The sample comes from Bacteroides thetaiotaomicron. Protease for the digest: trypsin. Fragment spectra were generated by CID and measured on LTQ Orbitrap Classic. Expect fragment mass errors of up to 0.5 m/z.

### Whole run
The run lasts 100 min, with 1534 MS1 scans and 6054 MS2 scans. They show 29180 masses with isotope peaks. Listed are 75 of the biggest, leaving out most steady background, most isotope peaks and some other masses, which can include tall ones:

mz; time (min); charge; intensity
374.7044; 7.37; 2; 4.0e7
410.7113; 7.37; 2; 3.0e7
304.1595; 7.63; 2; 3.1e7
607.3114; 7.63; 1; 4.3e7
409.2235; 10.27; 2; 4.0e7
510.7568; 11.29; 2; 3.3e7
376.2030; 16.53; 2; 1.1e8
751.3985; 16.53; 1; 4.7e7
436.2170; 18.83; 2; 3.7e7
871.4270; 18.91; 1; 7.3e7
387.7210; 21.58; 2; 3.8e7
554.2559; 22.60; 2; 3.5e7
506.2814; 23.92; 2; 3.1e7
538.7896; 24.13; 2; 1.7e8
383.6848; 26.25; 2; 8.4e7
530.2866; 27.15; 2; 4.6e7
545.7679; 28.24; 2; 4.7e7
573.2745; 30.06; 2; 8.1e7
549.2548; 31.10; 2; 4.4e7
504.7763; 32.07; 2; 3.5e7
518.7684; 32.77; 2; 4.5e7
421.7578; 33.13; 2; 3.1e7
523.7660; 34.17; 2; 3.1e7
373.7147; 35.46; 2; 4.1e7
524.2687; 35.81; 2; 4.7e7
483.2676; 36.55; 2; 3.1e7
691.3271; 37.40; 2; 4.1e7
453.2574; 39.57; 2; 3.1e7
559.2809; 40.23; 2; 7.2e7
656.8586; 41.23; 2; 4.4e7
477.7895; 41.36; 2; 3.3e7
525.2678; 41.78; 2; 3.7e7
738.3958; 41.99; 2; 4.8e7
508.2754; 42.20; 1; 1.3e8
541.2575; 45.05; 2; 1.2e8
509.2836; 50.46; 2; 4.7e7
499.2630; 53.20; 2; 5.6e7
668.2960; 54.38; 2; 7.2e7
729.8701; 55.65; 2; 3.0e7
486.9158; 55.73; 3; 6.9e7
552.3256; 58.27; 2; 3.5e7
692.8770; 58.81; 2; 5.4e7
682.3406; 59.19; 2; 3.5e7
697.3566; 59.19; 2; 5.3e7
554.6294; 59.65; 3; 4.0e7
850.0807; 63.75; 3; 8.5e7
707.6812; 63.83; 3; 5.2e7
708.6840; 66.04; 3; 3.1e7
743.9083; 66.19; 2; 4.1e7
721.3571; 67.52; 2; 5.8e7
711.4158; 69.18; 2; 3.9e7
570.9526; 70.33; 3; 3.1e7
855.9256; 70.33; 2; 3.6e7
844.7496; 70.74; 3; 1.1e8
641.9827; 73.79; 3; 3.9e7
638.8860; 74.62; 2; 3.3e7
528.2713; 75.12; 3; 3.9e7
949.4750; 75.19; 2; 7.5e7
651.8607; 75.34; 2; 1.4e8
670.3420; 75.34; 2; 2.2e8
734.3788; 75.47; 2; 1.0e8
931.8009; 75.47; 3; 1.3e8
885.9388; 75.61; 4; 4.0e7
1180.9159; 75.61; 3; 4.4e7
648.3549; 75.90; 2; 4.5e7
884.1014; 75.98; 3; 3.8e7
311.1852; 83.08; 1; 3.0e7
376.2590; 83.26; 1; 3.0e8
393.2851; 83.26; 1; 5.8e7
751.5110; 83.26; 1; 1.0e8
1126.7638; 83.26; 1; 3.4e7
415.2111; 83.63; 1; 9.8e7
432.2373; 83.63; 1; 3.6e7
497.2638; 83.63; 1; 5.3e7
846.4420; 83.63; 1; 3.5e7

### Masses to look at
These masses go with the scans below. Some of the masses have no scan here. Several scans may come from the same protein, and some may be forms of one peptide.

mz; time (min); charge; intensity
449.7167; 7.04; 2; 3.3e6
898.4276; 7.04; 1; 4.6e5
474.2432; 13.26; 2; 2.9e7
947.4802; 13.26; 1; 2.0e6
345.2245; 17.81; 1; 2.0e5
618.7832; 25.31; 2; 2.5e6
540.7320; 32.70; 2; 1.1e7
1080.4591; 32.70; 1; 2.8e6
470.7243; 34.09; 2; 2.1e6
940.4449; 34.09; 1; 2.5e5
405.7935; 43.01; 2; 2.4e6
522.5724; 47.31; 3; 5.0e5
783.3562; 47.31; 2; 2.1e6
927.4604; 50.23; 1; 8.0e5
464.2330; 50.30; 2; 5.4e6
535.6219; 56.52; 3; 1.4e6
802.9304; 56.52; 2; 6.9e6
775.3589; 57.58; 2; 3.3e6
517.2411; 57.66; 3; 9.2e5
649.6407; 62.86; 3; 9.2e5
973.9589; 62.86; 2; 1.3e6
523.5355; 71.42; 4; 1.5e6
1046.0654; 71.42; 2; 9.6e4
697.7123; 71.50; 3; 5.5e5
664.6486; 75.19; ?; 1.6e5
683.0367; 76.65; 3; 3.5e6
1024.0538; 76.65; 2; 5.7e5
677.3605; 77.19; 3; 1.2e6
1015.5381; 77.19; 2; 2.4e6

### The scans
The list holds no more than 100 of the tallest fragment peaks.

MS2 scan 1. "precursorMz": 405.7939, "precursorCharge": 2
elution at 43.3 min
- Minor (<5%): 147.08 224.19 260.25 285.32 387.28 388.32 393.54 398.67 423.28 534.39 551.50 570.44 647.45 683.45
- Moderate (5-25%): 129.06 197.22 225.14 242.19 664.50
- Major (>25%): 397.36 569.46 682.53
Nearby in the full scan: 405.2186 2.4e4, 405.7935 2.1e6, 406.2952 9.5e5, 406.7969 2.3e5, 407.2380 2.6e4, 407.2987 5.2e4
Peak identities: 260.25 y2 +LK, 569.46 y5 +PLV, 682.53 y6 +L, 551.50 b5, 664.50 b6 +L, 129.06 y1-H2O, 225.14 b2-NH3, 570.44 y5 13C, 683.45 y6 13C
Best candidate: KLPLVLK (98%)

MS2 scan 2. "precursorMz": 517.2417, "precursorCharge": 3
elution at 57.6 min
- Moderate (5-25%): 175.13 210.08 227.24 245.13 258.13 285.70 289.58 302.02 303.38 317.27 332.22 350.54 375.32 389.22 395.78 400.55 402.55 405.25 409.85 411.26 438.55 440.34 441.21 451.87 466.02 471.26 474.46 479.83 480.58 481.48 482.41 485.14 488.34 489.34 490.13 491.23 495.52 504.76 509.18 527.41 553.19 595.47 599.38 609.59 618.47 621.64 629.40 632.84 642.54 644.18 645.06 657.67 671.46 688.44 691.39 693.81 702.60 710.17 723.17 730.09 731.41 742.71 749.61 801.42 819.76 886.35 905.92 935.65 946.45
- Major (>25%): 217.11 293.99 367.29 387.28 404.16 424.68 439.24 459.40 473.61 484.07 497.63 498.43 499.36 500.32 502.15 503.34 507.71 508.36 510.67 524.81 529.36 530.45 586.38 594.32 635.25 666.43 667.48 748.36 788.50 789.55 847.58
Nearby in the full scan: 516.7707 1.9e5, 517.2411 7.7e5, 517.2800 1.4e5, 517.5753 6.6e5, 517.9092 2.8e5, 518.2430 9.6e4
Peak identities: 175.13 y1 +R, 303.38 y2 +Q, 529.36 y4 +PE, 586.38 y5 +G, 293.99 y5 2+, 375.32 y6 2+ +Y, 459.40 y8 2+ +PA, 524.81 y9 2+ +M, 502.15 b4, 801.42 b7 +MPA, 688.44 b12 2+
Best candidate: EVSWMPAYGPEQR (99%)

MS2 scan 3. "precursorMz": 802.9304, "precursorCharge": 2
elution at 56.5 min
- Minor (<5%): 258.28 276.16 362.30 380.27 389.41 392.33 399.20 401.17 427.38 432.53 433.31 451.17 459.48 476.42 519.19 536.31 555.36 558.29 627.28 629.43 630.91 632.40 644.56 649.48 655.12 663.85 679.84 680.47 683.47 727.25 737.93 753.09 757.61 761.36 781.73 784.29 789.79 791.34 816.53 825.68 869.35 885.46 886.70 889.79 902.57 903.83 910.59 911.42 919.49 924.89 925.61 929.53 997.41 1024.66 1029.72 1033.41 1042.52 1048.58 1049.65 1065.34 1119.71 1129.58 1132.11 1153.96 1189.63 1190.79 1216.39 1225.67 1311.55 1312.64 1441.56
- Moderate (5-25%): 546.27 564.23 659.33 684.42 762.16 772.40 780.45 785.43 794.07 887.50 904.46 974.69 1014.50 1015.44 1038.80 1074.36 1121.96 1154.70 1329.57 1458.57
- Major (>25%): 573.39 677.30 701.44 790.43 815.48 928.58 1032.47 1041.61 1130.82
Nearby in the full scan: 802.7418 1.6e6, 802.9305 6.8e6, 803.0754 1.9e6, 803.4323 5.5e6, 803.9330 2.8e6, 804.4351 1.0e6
Peak identities: 276.16 y2 +EK, 573.39 y5 +PSL, 701.44 y6 +Q, 815.48 y7 +N, 928.58 y8 +L, 1041.61 y9 +I, 1154.70 y10 +I, 1225.67 y11 +A, 663.85 y12 2+ +T, 380.27 b3 +YDT, 451.17 b4 +A, 564.23 b5 +I, 677.30 b6 +I, 790.43 b7 +L, 904.46 b8 +N, 1032.47 b9 +Q, 1129.58 b10 +P, 1329.57 b12 +SL, 1458.57 b13 +E, 555.36 y5-H2O, 683.47 y6-H2O, 684.42 y6-NH3, 911.42 y8-NH3, 433.31 b4-H2O, 546.27 b5-H2O, 659.33 b6-H2O, 772.40 b7-H2O, 887.50 b8-NH3, 1014.50 b9-H2O, 1015.44 b9-NH3, 1311.55 b12-H2O, 1312.64 b12-NH3, 536.31 a5, 794.07 parent-H2O 2+, 791.34 b7 13C, 816.53 y7 13C, 929.53 y8 13C, 1033.41 b9 13C, 1042.52 y9 13C
Best candidate: YDTAIILNQPSLEK (99%)

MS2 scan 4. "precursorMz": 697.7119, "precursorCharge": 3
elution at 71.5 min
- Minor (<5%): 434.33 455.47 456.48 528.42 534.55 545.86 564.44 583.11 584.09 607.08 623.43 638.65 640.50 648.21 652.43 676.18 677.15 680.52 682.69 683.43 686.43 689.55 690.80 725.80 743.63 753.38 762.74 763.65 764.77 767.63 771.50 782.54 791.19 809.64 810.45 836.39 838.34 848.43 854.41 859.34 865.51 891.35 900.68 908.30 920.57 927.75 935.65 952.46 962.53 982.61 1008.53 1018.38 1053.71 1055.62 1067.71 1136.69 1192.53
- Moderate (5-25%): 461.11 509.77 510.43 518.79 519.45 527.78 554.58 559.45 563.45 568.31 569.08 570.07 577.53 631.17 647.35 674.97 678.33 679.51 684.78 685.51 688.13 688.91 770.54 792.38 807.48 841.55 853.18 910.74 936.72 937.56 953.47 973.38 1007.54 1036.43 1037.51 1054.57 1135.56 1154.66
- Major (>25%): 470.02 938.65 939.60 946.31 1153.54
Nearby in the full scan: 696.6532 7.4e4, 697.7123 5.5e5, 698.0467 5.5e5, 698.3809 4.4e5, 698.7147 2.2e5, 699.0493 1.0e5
Peak identities: 623.43 y5, 770.54 y6 +F, 841.55 y7 +A, 938.65 y8 +P, 470.02 y8 2+, 853.18 y15 2+, 910.74 y16 2+ +D, 946.31 y17 2+ +A, 631.17 y17 3+, 953.47 b9, 1054.57 b10 +T, 527.78 b10 2+, 1153.54 b11 +V, 973.38 b18 2+, 518.79 b10-H2O 2+, 1135.56 b11-H2O, 568.31 b11-H2O 2+, 771.50 y6 13C, 939.60 y8 13C, 1055.62 b10 13C, 1136.69 b11-H2O 13C, 1154.66 b11 13C
Best candidate: TVADSHNIDTVPAFLLLHK (99%)

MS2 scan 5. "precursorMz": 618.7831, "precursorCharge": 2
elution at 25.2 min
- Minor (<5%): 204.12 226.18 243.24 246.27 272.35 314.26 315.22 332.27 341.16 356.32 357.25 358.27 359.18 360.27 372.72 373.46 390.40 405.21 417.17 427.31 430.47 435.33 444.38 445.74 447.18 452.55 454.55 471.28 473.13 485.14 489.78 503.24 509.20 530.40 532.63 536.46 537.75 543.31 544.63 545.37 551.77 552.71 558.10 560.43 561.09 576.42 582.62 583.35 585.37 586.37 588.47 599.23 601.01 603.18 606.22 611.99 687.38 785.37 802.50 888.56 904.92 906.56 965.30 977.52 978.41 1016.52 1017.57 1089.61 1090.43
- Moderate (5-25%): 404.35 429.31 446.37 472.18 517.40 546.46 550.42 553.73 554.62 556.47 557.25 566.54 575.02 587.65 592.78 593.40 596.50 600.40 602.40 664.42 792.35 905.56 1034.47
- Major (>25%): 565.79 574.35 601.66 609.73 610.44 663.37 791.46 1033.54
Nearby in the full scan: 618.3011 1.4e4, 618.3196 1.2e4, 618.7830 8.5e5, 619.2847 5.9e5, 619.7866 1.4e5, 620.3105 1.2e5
Peak identities: 204.12 y2 +NA, 332.27 y3 +Q, 446.37 y4 +N, 574.35 y5 +Q, 687.38 y6 +I, 435.33 b3 +RDY, 550.42 b4 +D, 663.37 b5 +I, 791.46 b6 +Q, 905.56 b7 +N, 1033.54 b8 +Q, 517.40 b8 2+, 314.26 y3-H2O, 315.22 y3-NH3, 429.31 y4-NH3, 557.25 y5-NH3, 888.56 b7-NH3, 1016.52 b8-NH3, 609.73 parent-H2O 2+, 430.47 y4-NH3 13C, 447.18 y4 13C, 558.10 y5-NH3 13C, 664.42 b5 13C, 792.35 b6 13C, 906.56 b7 13C, 1017.57 b8-NH3 13C, 1034.47 b8 13C
Best candidate: RDYDIQNQNA (99%)

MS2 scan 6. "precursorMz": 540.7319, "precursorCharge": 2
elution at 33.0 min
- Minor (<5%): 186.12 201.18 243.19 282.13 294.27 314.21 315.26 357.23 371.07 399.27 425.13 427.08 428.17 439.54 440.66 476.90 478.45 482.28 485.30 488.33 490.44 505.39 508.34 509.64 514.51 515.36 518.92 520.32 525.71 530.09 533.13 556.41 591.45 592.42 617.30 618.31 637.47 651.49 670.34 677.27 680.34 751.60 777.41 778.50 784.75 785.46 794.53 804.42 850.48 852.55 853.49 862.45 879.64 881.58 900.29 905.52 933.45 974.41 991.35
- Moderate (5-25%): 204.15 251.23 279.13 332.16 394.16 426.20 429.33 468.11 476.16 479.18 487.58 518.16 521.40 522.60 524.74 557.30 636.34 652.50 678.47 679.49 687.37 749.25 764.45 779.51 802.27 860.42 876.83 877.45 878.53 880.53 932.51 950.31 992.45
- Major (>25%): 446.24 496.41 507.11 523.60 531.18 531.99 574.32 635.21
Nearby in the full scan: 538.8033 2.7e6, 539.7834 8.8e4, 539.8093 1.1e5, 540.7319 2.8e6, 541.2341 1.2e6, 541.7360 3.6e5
Against scan 5, the neutral mass is about 156.10 Da lighter. Recurring here: scan 5's y2, y3, y4, y5 and y6. Moved by the same mass: that scan's b3 to 279.13 (b2 here), b4 to 394.16 (b3 here), b5 to 507.11 (b4 here), b6 to 635.21 (b5 here), b7 to 749.25 (b6 here).
Peak identities: 204.15 y2 +NA, 332.16 y3 +Q, 446.24 y4 +N, 574.32 y5 +Q, 687.37 y6 +I, 802.27 y7 +D, 279.13 b2 +DY, 394.16 b3 +D, 507.11 b4 +I, 635.21 b5 +Q, 749.25 b6 +N, 877.45 b7 +Q, 991.35 b8 +N, 186.12 y2-H2O, 314.21 y3-H2O, 557.30 y5-NH3, 670.34 y6-NH3, 617.30 b5-H2O, 618.31 b5-NH3, 860.42 b7-NH3, 974.41 b8-NH3, 531.99 parent-H2O 2+, 636.34 b5 13C, 878.53 b7 13C
Best candidate: DYDIQNQNA (99%)

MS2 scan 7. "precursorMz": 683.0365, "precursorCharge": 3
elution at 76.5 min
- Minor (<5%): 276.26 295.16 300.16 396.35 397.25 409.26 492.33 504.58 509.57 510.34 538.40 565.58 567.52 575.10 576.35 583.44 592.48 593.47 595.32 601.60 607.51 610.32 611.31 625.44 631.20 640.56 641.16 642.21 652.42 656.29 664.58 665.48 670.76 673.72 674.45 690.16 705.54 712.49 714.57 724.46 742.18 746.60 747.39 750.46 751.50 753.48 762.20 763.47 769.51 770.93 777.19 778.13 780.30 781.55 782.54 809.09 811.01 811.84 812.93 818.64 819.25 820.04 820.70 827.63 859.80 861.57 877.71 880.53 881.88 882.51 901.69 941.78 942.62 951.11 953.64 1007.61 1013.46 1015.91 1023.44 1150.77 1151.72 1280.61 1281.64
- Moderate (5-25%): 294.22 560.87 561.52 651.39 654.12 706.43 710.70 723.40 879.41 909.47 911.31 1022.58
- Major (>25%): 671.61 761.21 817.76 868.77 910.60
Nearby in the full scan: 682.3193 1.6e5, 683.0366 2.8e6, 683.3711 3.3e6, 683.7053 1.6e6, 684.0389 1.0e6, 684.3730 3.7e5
Peak identities: 294.22 y2 +FK, 409.26 y3 +D, 538.40 y4 +E, 651.39 y5 +L, 750.46 y6 +V, 879.41 y7 +E, 560.87 y9 2+ +LK, 625.44 y10 2+ +E, 654.12 y11 2+ +G, 710.70 y12 2+ +I, 761.21 y13 2+ +T, 817.76 y14 2+ +L, 910.60 y16 2+ +GE, 877.71 b16 2+, 397.25 b4-NH3, 610.32 b6-H2O, 611.31 b6-NH3, 723.40 b7-H2O, 909.47 b9-H2O, 1022.58 b10-H2O, 811.01 b15-H2O 2+, 868.77 b16-H2O 2+, 652.42 y5 13C, 751.50 y6 13C, 880.53 y7 13C, 1023.44 b10-H2O 13C
Best candidate: QVGELTIGELKEVLEDFK (99%)

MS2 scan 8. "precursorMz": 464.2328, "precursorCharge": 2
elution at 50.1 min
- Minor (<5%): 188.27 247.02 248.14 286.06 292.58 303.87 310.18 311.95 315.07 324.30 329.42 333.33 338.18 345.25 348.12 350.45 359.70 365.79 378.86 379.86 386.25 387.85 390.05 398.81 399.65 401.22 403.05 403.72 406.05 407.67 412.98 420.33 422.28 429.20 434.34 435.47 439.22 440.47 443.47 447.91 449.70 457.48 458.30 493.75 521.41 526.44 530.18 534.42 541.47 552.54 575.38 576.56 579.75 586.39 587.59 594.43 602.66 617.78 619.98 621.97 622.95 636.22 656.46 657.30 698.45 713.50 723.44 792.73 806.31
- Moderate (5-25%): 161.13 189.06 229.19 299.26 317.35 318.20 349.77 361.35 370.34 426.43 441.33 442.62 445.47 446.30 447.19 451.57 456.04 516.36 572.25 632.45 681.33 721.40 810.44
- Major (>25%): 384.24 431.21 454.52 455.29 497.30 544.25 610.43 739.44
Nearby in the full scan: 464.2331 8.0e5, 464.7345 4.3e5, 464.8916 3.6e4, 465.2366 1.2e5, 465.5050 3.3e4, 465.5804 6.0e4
Peak identities: 384.24 y3 +HEV, 497.30 y4 +I, 610.43 y5 +L, 739.44 y6 +E, 370.34 y6 2+, 189.06 b2 +GM, 318.20 b3 +E, 431.21 b4 +L, 544.25 b5 +I, 681.33 b6 +H, 810.44 b7 +E, 229.19 y2-H2O, 721.40 y6-H2O, 161.13 a2
Best candidate: GMELIHEV (99%)

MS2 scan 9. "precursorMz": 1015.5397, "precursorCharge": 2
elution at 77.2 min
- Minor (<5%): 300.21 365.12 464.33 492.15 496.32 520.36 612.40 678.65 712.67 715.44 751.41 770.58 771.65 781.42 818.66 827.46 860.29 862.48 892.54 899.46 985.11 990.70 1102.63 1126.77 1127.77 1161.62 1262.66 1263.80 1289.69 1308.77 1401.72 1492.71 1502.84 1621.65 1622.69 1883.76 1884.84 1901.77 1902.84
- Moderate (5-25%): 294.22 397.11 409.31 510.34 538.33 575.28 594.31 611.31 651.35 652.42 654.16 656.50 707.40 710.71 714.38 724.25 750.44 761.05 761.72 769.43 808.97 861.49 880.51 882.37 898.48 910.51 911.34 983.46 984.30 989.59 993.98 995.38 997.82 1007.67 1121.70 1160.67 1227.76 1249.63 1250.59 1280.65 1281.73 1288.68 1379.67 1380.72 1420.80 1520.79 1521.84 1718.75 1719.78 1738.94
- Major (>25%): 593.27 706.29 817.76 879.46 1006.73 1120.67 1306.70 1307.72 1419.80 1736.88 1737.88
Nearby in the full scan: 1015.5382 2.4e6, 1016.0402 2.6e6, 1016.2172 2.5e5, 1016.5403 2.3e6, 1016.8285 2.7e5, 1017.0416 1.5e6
Compared with scan 7, the neutral mass is about 17.02 Da lighter. Shared peaks include scan 7's y3, y4, y5, y6, y7, y12 2+, y13 2+ and y14 2+.
Peak identities: 294.22 y2 +FK, 409.31 y3 +D, 538.33 y4 +E, 651.35 y5 +L, 750.44 y6 +V, 879.46 y7 +E, 1120.67 y9 +LK, 1249.63 y10 +E, 1306.70 y11 +G, 1419.80 y12 +I, 710.71 y12 2+, 1520.79 y13 +T, 761.05 y13 2+, 817.76 y14 2+ +L, 397.11 b4, 510.34 b5 +L, 611.31 b6 +T, 781.42 b8 +IG, 910.51 b9 +E, 1280.65 b12 +LKE, 1379.67 b13 +V, 1492.71 b14 +L, 1736.88 b16 +ED, 520.36 y4-H2O, 861.49 y7-H2O, 989.59 y8-H2O, 1102.63 y9-H2O, 1288.68 y11-H2O, 1401.72 y12-H2O, 1502.84 y13-H2O, 593.27 b6-H2O, 706.29 b7-H2O, 892.54 b9-H2O, 1262.66 b12-H2O, 1006.73 parent-H2O 2+, 612.40 b6 13C, 652.42 y5 13C, 751.41 y6 13C, 880.51 y7 13C, 911.34 b9 13C, 990.70 y8-H2O 13C, 1121.70 y9 13C, 1250.59 y10 13C, 1281.73 b12 13C, 1307.72 y11 13C, 1380.72 b13 13C, 1420.80 y12 13C, 1521.84 y13 13C, 1737.88 b16 13C
Best candidate: (-17.03)-QVGELTIGELKEVLEDFK (99%)

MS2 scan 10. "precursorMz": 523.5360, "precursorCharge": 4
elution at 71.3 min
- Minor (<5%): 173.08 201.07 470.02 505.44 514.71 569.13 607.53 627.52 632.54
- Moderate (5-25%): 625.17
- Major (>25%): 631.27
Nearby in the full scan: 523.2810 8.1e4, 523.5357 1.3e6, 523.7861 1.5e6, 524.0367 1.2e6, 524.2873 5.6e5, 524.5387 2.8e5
Peak identities: 631.27 y17 3+, 201.07 b2 +TV, 173.08 a2
Best candidate: TVADSHNIDTVPAFLLLHK (90%)

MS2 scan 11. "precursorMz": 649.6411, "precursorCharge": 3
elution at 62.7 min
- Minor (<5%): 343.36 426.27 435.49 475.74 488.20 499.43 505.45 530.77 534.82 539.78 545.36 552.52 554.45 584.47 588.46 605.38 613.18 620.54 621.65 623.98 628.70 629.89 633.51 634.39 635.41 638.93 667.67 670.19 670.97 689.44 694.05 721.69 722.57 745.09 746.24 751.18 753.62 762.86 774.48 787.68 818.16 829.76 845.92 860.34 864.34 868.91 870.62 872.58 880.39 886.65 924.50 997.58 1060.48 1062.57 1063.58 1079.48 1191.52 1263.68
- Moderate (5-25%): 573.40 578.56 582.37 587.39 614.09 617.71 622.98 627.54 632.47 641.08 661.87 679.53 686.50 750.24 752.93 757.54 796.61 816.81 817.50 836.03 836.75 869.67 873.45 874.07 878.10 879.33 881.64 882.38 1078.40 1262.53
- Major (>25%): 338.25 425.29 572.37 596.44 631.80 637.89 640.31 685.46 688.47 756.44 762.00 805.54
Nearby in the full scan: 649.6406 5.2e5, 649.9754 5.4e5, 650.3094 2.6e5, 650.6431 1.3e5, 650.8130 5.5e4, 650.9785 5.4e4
Peak identities: 338.25 y2 +YR, 425.29 y3 +S, 572.37 y4 +F, 685.46 y5 +L, 756.44 y6 +A, 997.58 y8 +QI, 534.82 y9 2+ +A, 873.45 y16 2+, 1078.40 b11, 1191.52 b12 +I, 596.44 b12 2+, 1262.53 b13 +A, 631.80 b13 2+, 688.47 b14 2+ +L, 762.00 b15 2+ +F, 805.54 b16 2+ +S, 488.20 b5-NH3, 587.39 b12-H2O 2+, 622.98 b13-H2O 2+, 679.53 b14-H2O 2+, 752.93 b15-H2O 2+, 796.61 b16-H2O 2+, 878.10 b17-H2O 2+, 426.27 y3 13C, 573.40 y4 13C, 686.50 y5 13C, 757.54 y6 13C, 1079.48 b11 13C, 1263.68 b13 13C
Best candidate: SNSDTGSTEAQIALFSYR (99%)

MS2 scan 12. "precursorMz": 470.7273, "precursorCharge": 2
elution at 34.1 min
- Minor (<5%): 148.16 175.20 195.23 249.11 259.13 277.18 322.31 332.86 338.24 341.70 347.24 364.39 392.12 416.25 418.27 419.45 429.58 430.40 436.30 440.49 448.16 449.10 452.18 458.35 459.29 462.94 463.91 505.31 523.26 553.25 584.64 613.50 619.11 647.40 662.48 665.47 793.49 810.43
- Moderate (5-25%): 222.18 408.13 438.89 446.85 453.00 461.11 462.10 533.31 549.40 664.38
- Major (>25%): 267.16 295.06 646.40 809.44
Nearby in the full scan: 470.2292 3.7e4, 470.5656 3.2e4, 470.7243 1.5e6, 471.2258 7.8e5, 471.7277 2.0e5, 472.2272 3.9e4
Peak identities: 418.27 y4, 533.31 y5 +D, 646.40 y6 +L, 809.44 y7 +Y, 295.06 b2 +MY, 408.13 b3 +L, 259.13 y2-NH3, 277.18 b2-H2O, 267.16 a2, 419.45 y4 13C, 810.43 y7 13C
Best candidate: MYLDAAEK (99%)

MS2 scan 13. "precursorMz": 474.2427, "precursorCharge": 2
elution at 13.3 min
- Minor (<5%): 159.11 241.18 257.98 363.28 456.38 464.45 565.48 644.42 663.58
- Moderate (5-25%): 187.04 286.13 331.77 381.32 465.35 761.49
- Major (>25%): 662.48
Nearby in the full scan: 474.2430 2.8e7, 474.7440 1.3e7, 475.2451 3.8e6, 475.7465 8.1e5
Peak identities: 363.28 y3 +TSR, 662.48 y6 +PTT, 331.77 y6 2+, 761.49 y7 +V, 381.32 y7 2+, 187.04 b2 +GE, 286.13 b3 +V, 644.42 y6-H2O, 159.11 a2, 456.38 a5, 465.35 parent-H2O 2+, 663.58 y6 13C
Best candidate: GEVPTTTSR (99%)

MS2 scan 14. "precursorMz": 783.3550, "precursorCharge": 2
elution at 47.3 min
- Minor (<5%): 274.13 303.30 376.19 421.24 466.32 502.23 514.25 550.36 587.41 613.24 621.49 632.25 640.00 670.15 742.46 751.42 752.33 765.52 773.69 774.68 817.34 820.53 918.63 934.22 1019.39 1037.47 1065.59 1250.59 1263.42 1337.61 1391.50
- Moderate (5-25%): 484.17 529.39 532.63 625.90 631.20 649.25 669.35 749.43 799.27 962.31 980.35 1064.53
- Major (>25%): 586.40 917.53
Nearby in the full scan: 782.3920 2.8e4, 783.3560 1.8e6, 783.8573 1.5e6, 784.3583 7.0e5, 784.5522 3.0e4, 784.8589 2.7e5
Compared with scan 2, the neutral mass is about 15.99 Da heavier. Recurring here: scan 2's y4 and y5. Moved by the same mass, divided by the ion's charge: that scan's b7 to 817.34, y9 2+ to 532.63.
Peak identities: 529.39 y4, 586.40 y5 +G, 749.43 y6 +Y, 917.53 y8 +PA, 1064.53 y9 +M(+15.99), 532.63 y9 2+, 625.90 y10 2+ +W, 669.35 y11 2+ +S, 649.25 b5, 817.34 b7 +PA, 980.35 b8 +Y, 1037.47 b9 +G, 484.17 b4-H2O, 631.20 b5-H2O, 799.27 b7-H2O, 962.31 b8-H2O, 1019.39 b9-H2O, 587.41 y5 13C, 632.25 b5-H2O 13C, 918.63 y8 13C, 1065.59 y9 13C
Best candidate: EVSWM(+15.99)PAYGPEQR (99%)

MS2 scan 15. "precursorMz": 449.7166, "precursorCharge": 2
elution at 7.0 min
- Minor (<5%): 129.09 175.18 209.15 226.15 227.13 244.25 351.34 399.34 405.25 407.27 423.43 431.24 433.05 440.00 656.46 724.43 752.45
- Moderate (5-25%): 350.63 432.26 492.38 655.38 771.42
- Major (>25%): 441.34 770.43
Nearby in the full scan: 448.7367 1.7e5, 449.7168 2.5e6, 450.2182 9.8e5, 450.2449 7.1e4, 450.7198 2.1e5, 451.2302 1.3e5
Peak identities: 175.18 y1 +R, 405.25 y3 +TE, 492.38 y4 +S, 655.38 y5 +Y, 770.43 y6 +D, 244.25 b2 +KD, 407.27 b3 +Y, 724.43 b6 +STE, 226.15 b2-H2O, 656.46 y5 13C, 771.42 y6 13C
Best candidate: KDYSTER (99%)

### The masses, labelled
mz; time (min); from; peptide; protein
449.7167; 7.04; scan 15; KDYSTER; rpsO
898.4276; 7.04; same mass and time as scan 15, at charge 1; KDYSTER; rpsO
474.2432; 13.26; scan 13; GEVPTTTSR; DUF3244 domain-containing protein (A0A0P0ETU4)
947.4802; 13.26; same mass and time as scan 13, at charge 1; GEVPTTTSR; DUF3244 domain-containing protein (A0A0P0ETU4)
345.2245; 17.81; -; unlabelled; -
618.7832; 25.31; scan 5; RDYDIQNQNA; rplP
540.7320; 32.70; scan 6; DYDIQNQNA; rplP
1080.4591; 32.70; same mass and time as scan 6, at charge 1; DYDIQNQNA; rplP
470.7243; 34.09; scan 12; MYLDAAEK; rpsO
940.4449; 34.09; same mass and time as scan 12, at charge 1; MYLDAAEK; rpsO
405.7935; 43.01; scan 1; KLPLVLK; DUF3244 domain-containing protein (A0A0P0ETU4)
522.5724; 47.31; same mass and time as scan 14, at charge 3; EVSWM(+15.99)PAYGPEQR; porC
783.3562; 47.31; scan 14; EVSWM(+15.99)PAYGPEQR; porC
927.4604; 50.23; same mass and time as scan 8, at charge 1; GMELIHEV; porC
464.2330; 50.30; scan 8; GMELIHEV; porC
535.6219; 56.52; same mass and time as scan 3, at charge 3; YDTAIILNQPSLEK; porC
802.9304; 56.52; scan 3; YDTAIILNQPSLEK; porC
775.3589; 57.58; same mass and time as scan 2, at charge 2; EVSWMPAYGPEQR; porC
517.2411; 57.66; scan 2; EVSWMPAYGPEQR; porC
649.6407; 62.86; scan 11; SNSDTGSTEAQIALFSYR; rpsO
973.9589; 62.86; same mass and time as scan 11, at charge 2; SNSDTGSTEAQIALFSYR; rpsO
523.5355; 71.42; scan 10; TVADSHNIDTVPAFLLLHK; Thioredoxin family protein (A0A943HN19)
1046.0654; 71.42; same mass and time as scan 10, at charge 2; TVADSHNIDTVPAFLLLHK; Thioredoxin family protein (A0A943HN19)
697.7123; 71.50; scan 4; TVADSHNIDTVPAFLLLHK; Thioredoxin family protein (A0A943HN19)
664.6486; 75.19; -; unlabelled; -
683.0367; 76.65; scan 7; QVGELTIGELKEVLEDFK; Thioredoxin family protein (A0A943HN19)
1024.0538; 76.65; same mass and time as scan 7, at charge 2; QVGELTIGELKEVLEDFK; Thioredoxin family protein (A0A943HN19)
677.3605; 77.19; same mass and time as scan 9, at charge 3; (-17.03)-QVGELTIGELKEVLEDFK; Thioredoxin family protein (A0A943HN19)
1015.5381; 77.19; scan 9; (-17.03)-QVGELTIGELKEVLEDFK; Thioredoxin family protein (A0A943HN19)

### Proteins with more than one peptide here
- Scans 1 and 13: 2 peptides of DUF3244 domain-containing protein (DW780_00715, A0A0P0ETU4). These scans cover residues 31-46 of its 127 residues.
- Scans 2, 3, 8 and 14: 3 peptides of 2-oxoacid:acceptor oxidoreductase family protein (porC, A0A0P0F1L8). These scans cover residues 32-44, 67-80 and 173-180 of its 180 residues.
- Scans 4, 7, 9 and 10: 2 peptides of Thioredoxin family protein (KHY35_02065, A0A943HN19). These scans cover residues 56-74 and 81-98 of its 98 residues.
- Scans 5 and 6: 2 peptides of Large ribosomal subunit protein uL16 (rplP, Q8A483). These scans cover residues 135-144 of its 144 residues.
- Scans 11, 12 and 15: 3 peptides of Small ribosomal subunit protein uS15 (rpsO, Q8A418). These scans cover residues 1-8, 18-35 and 48-54 of its 89 residues.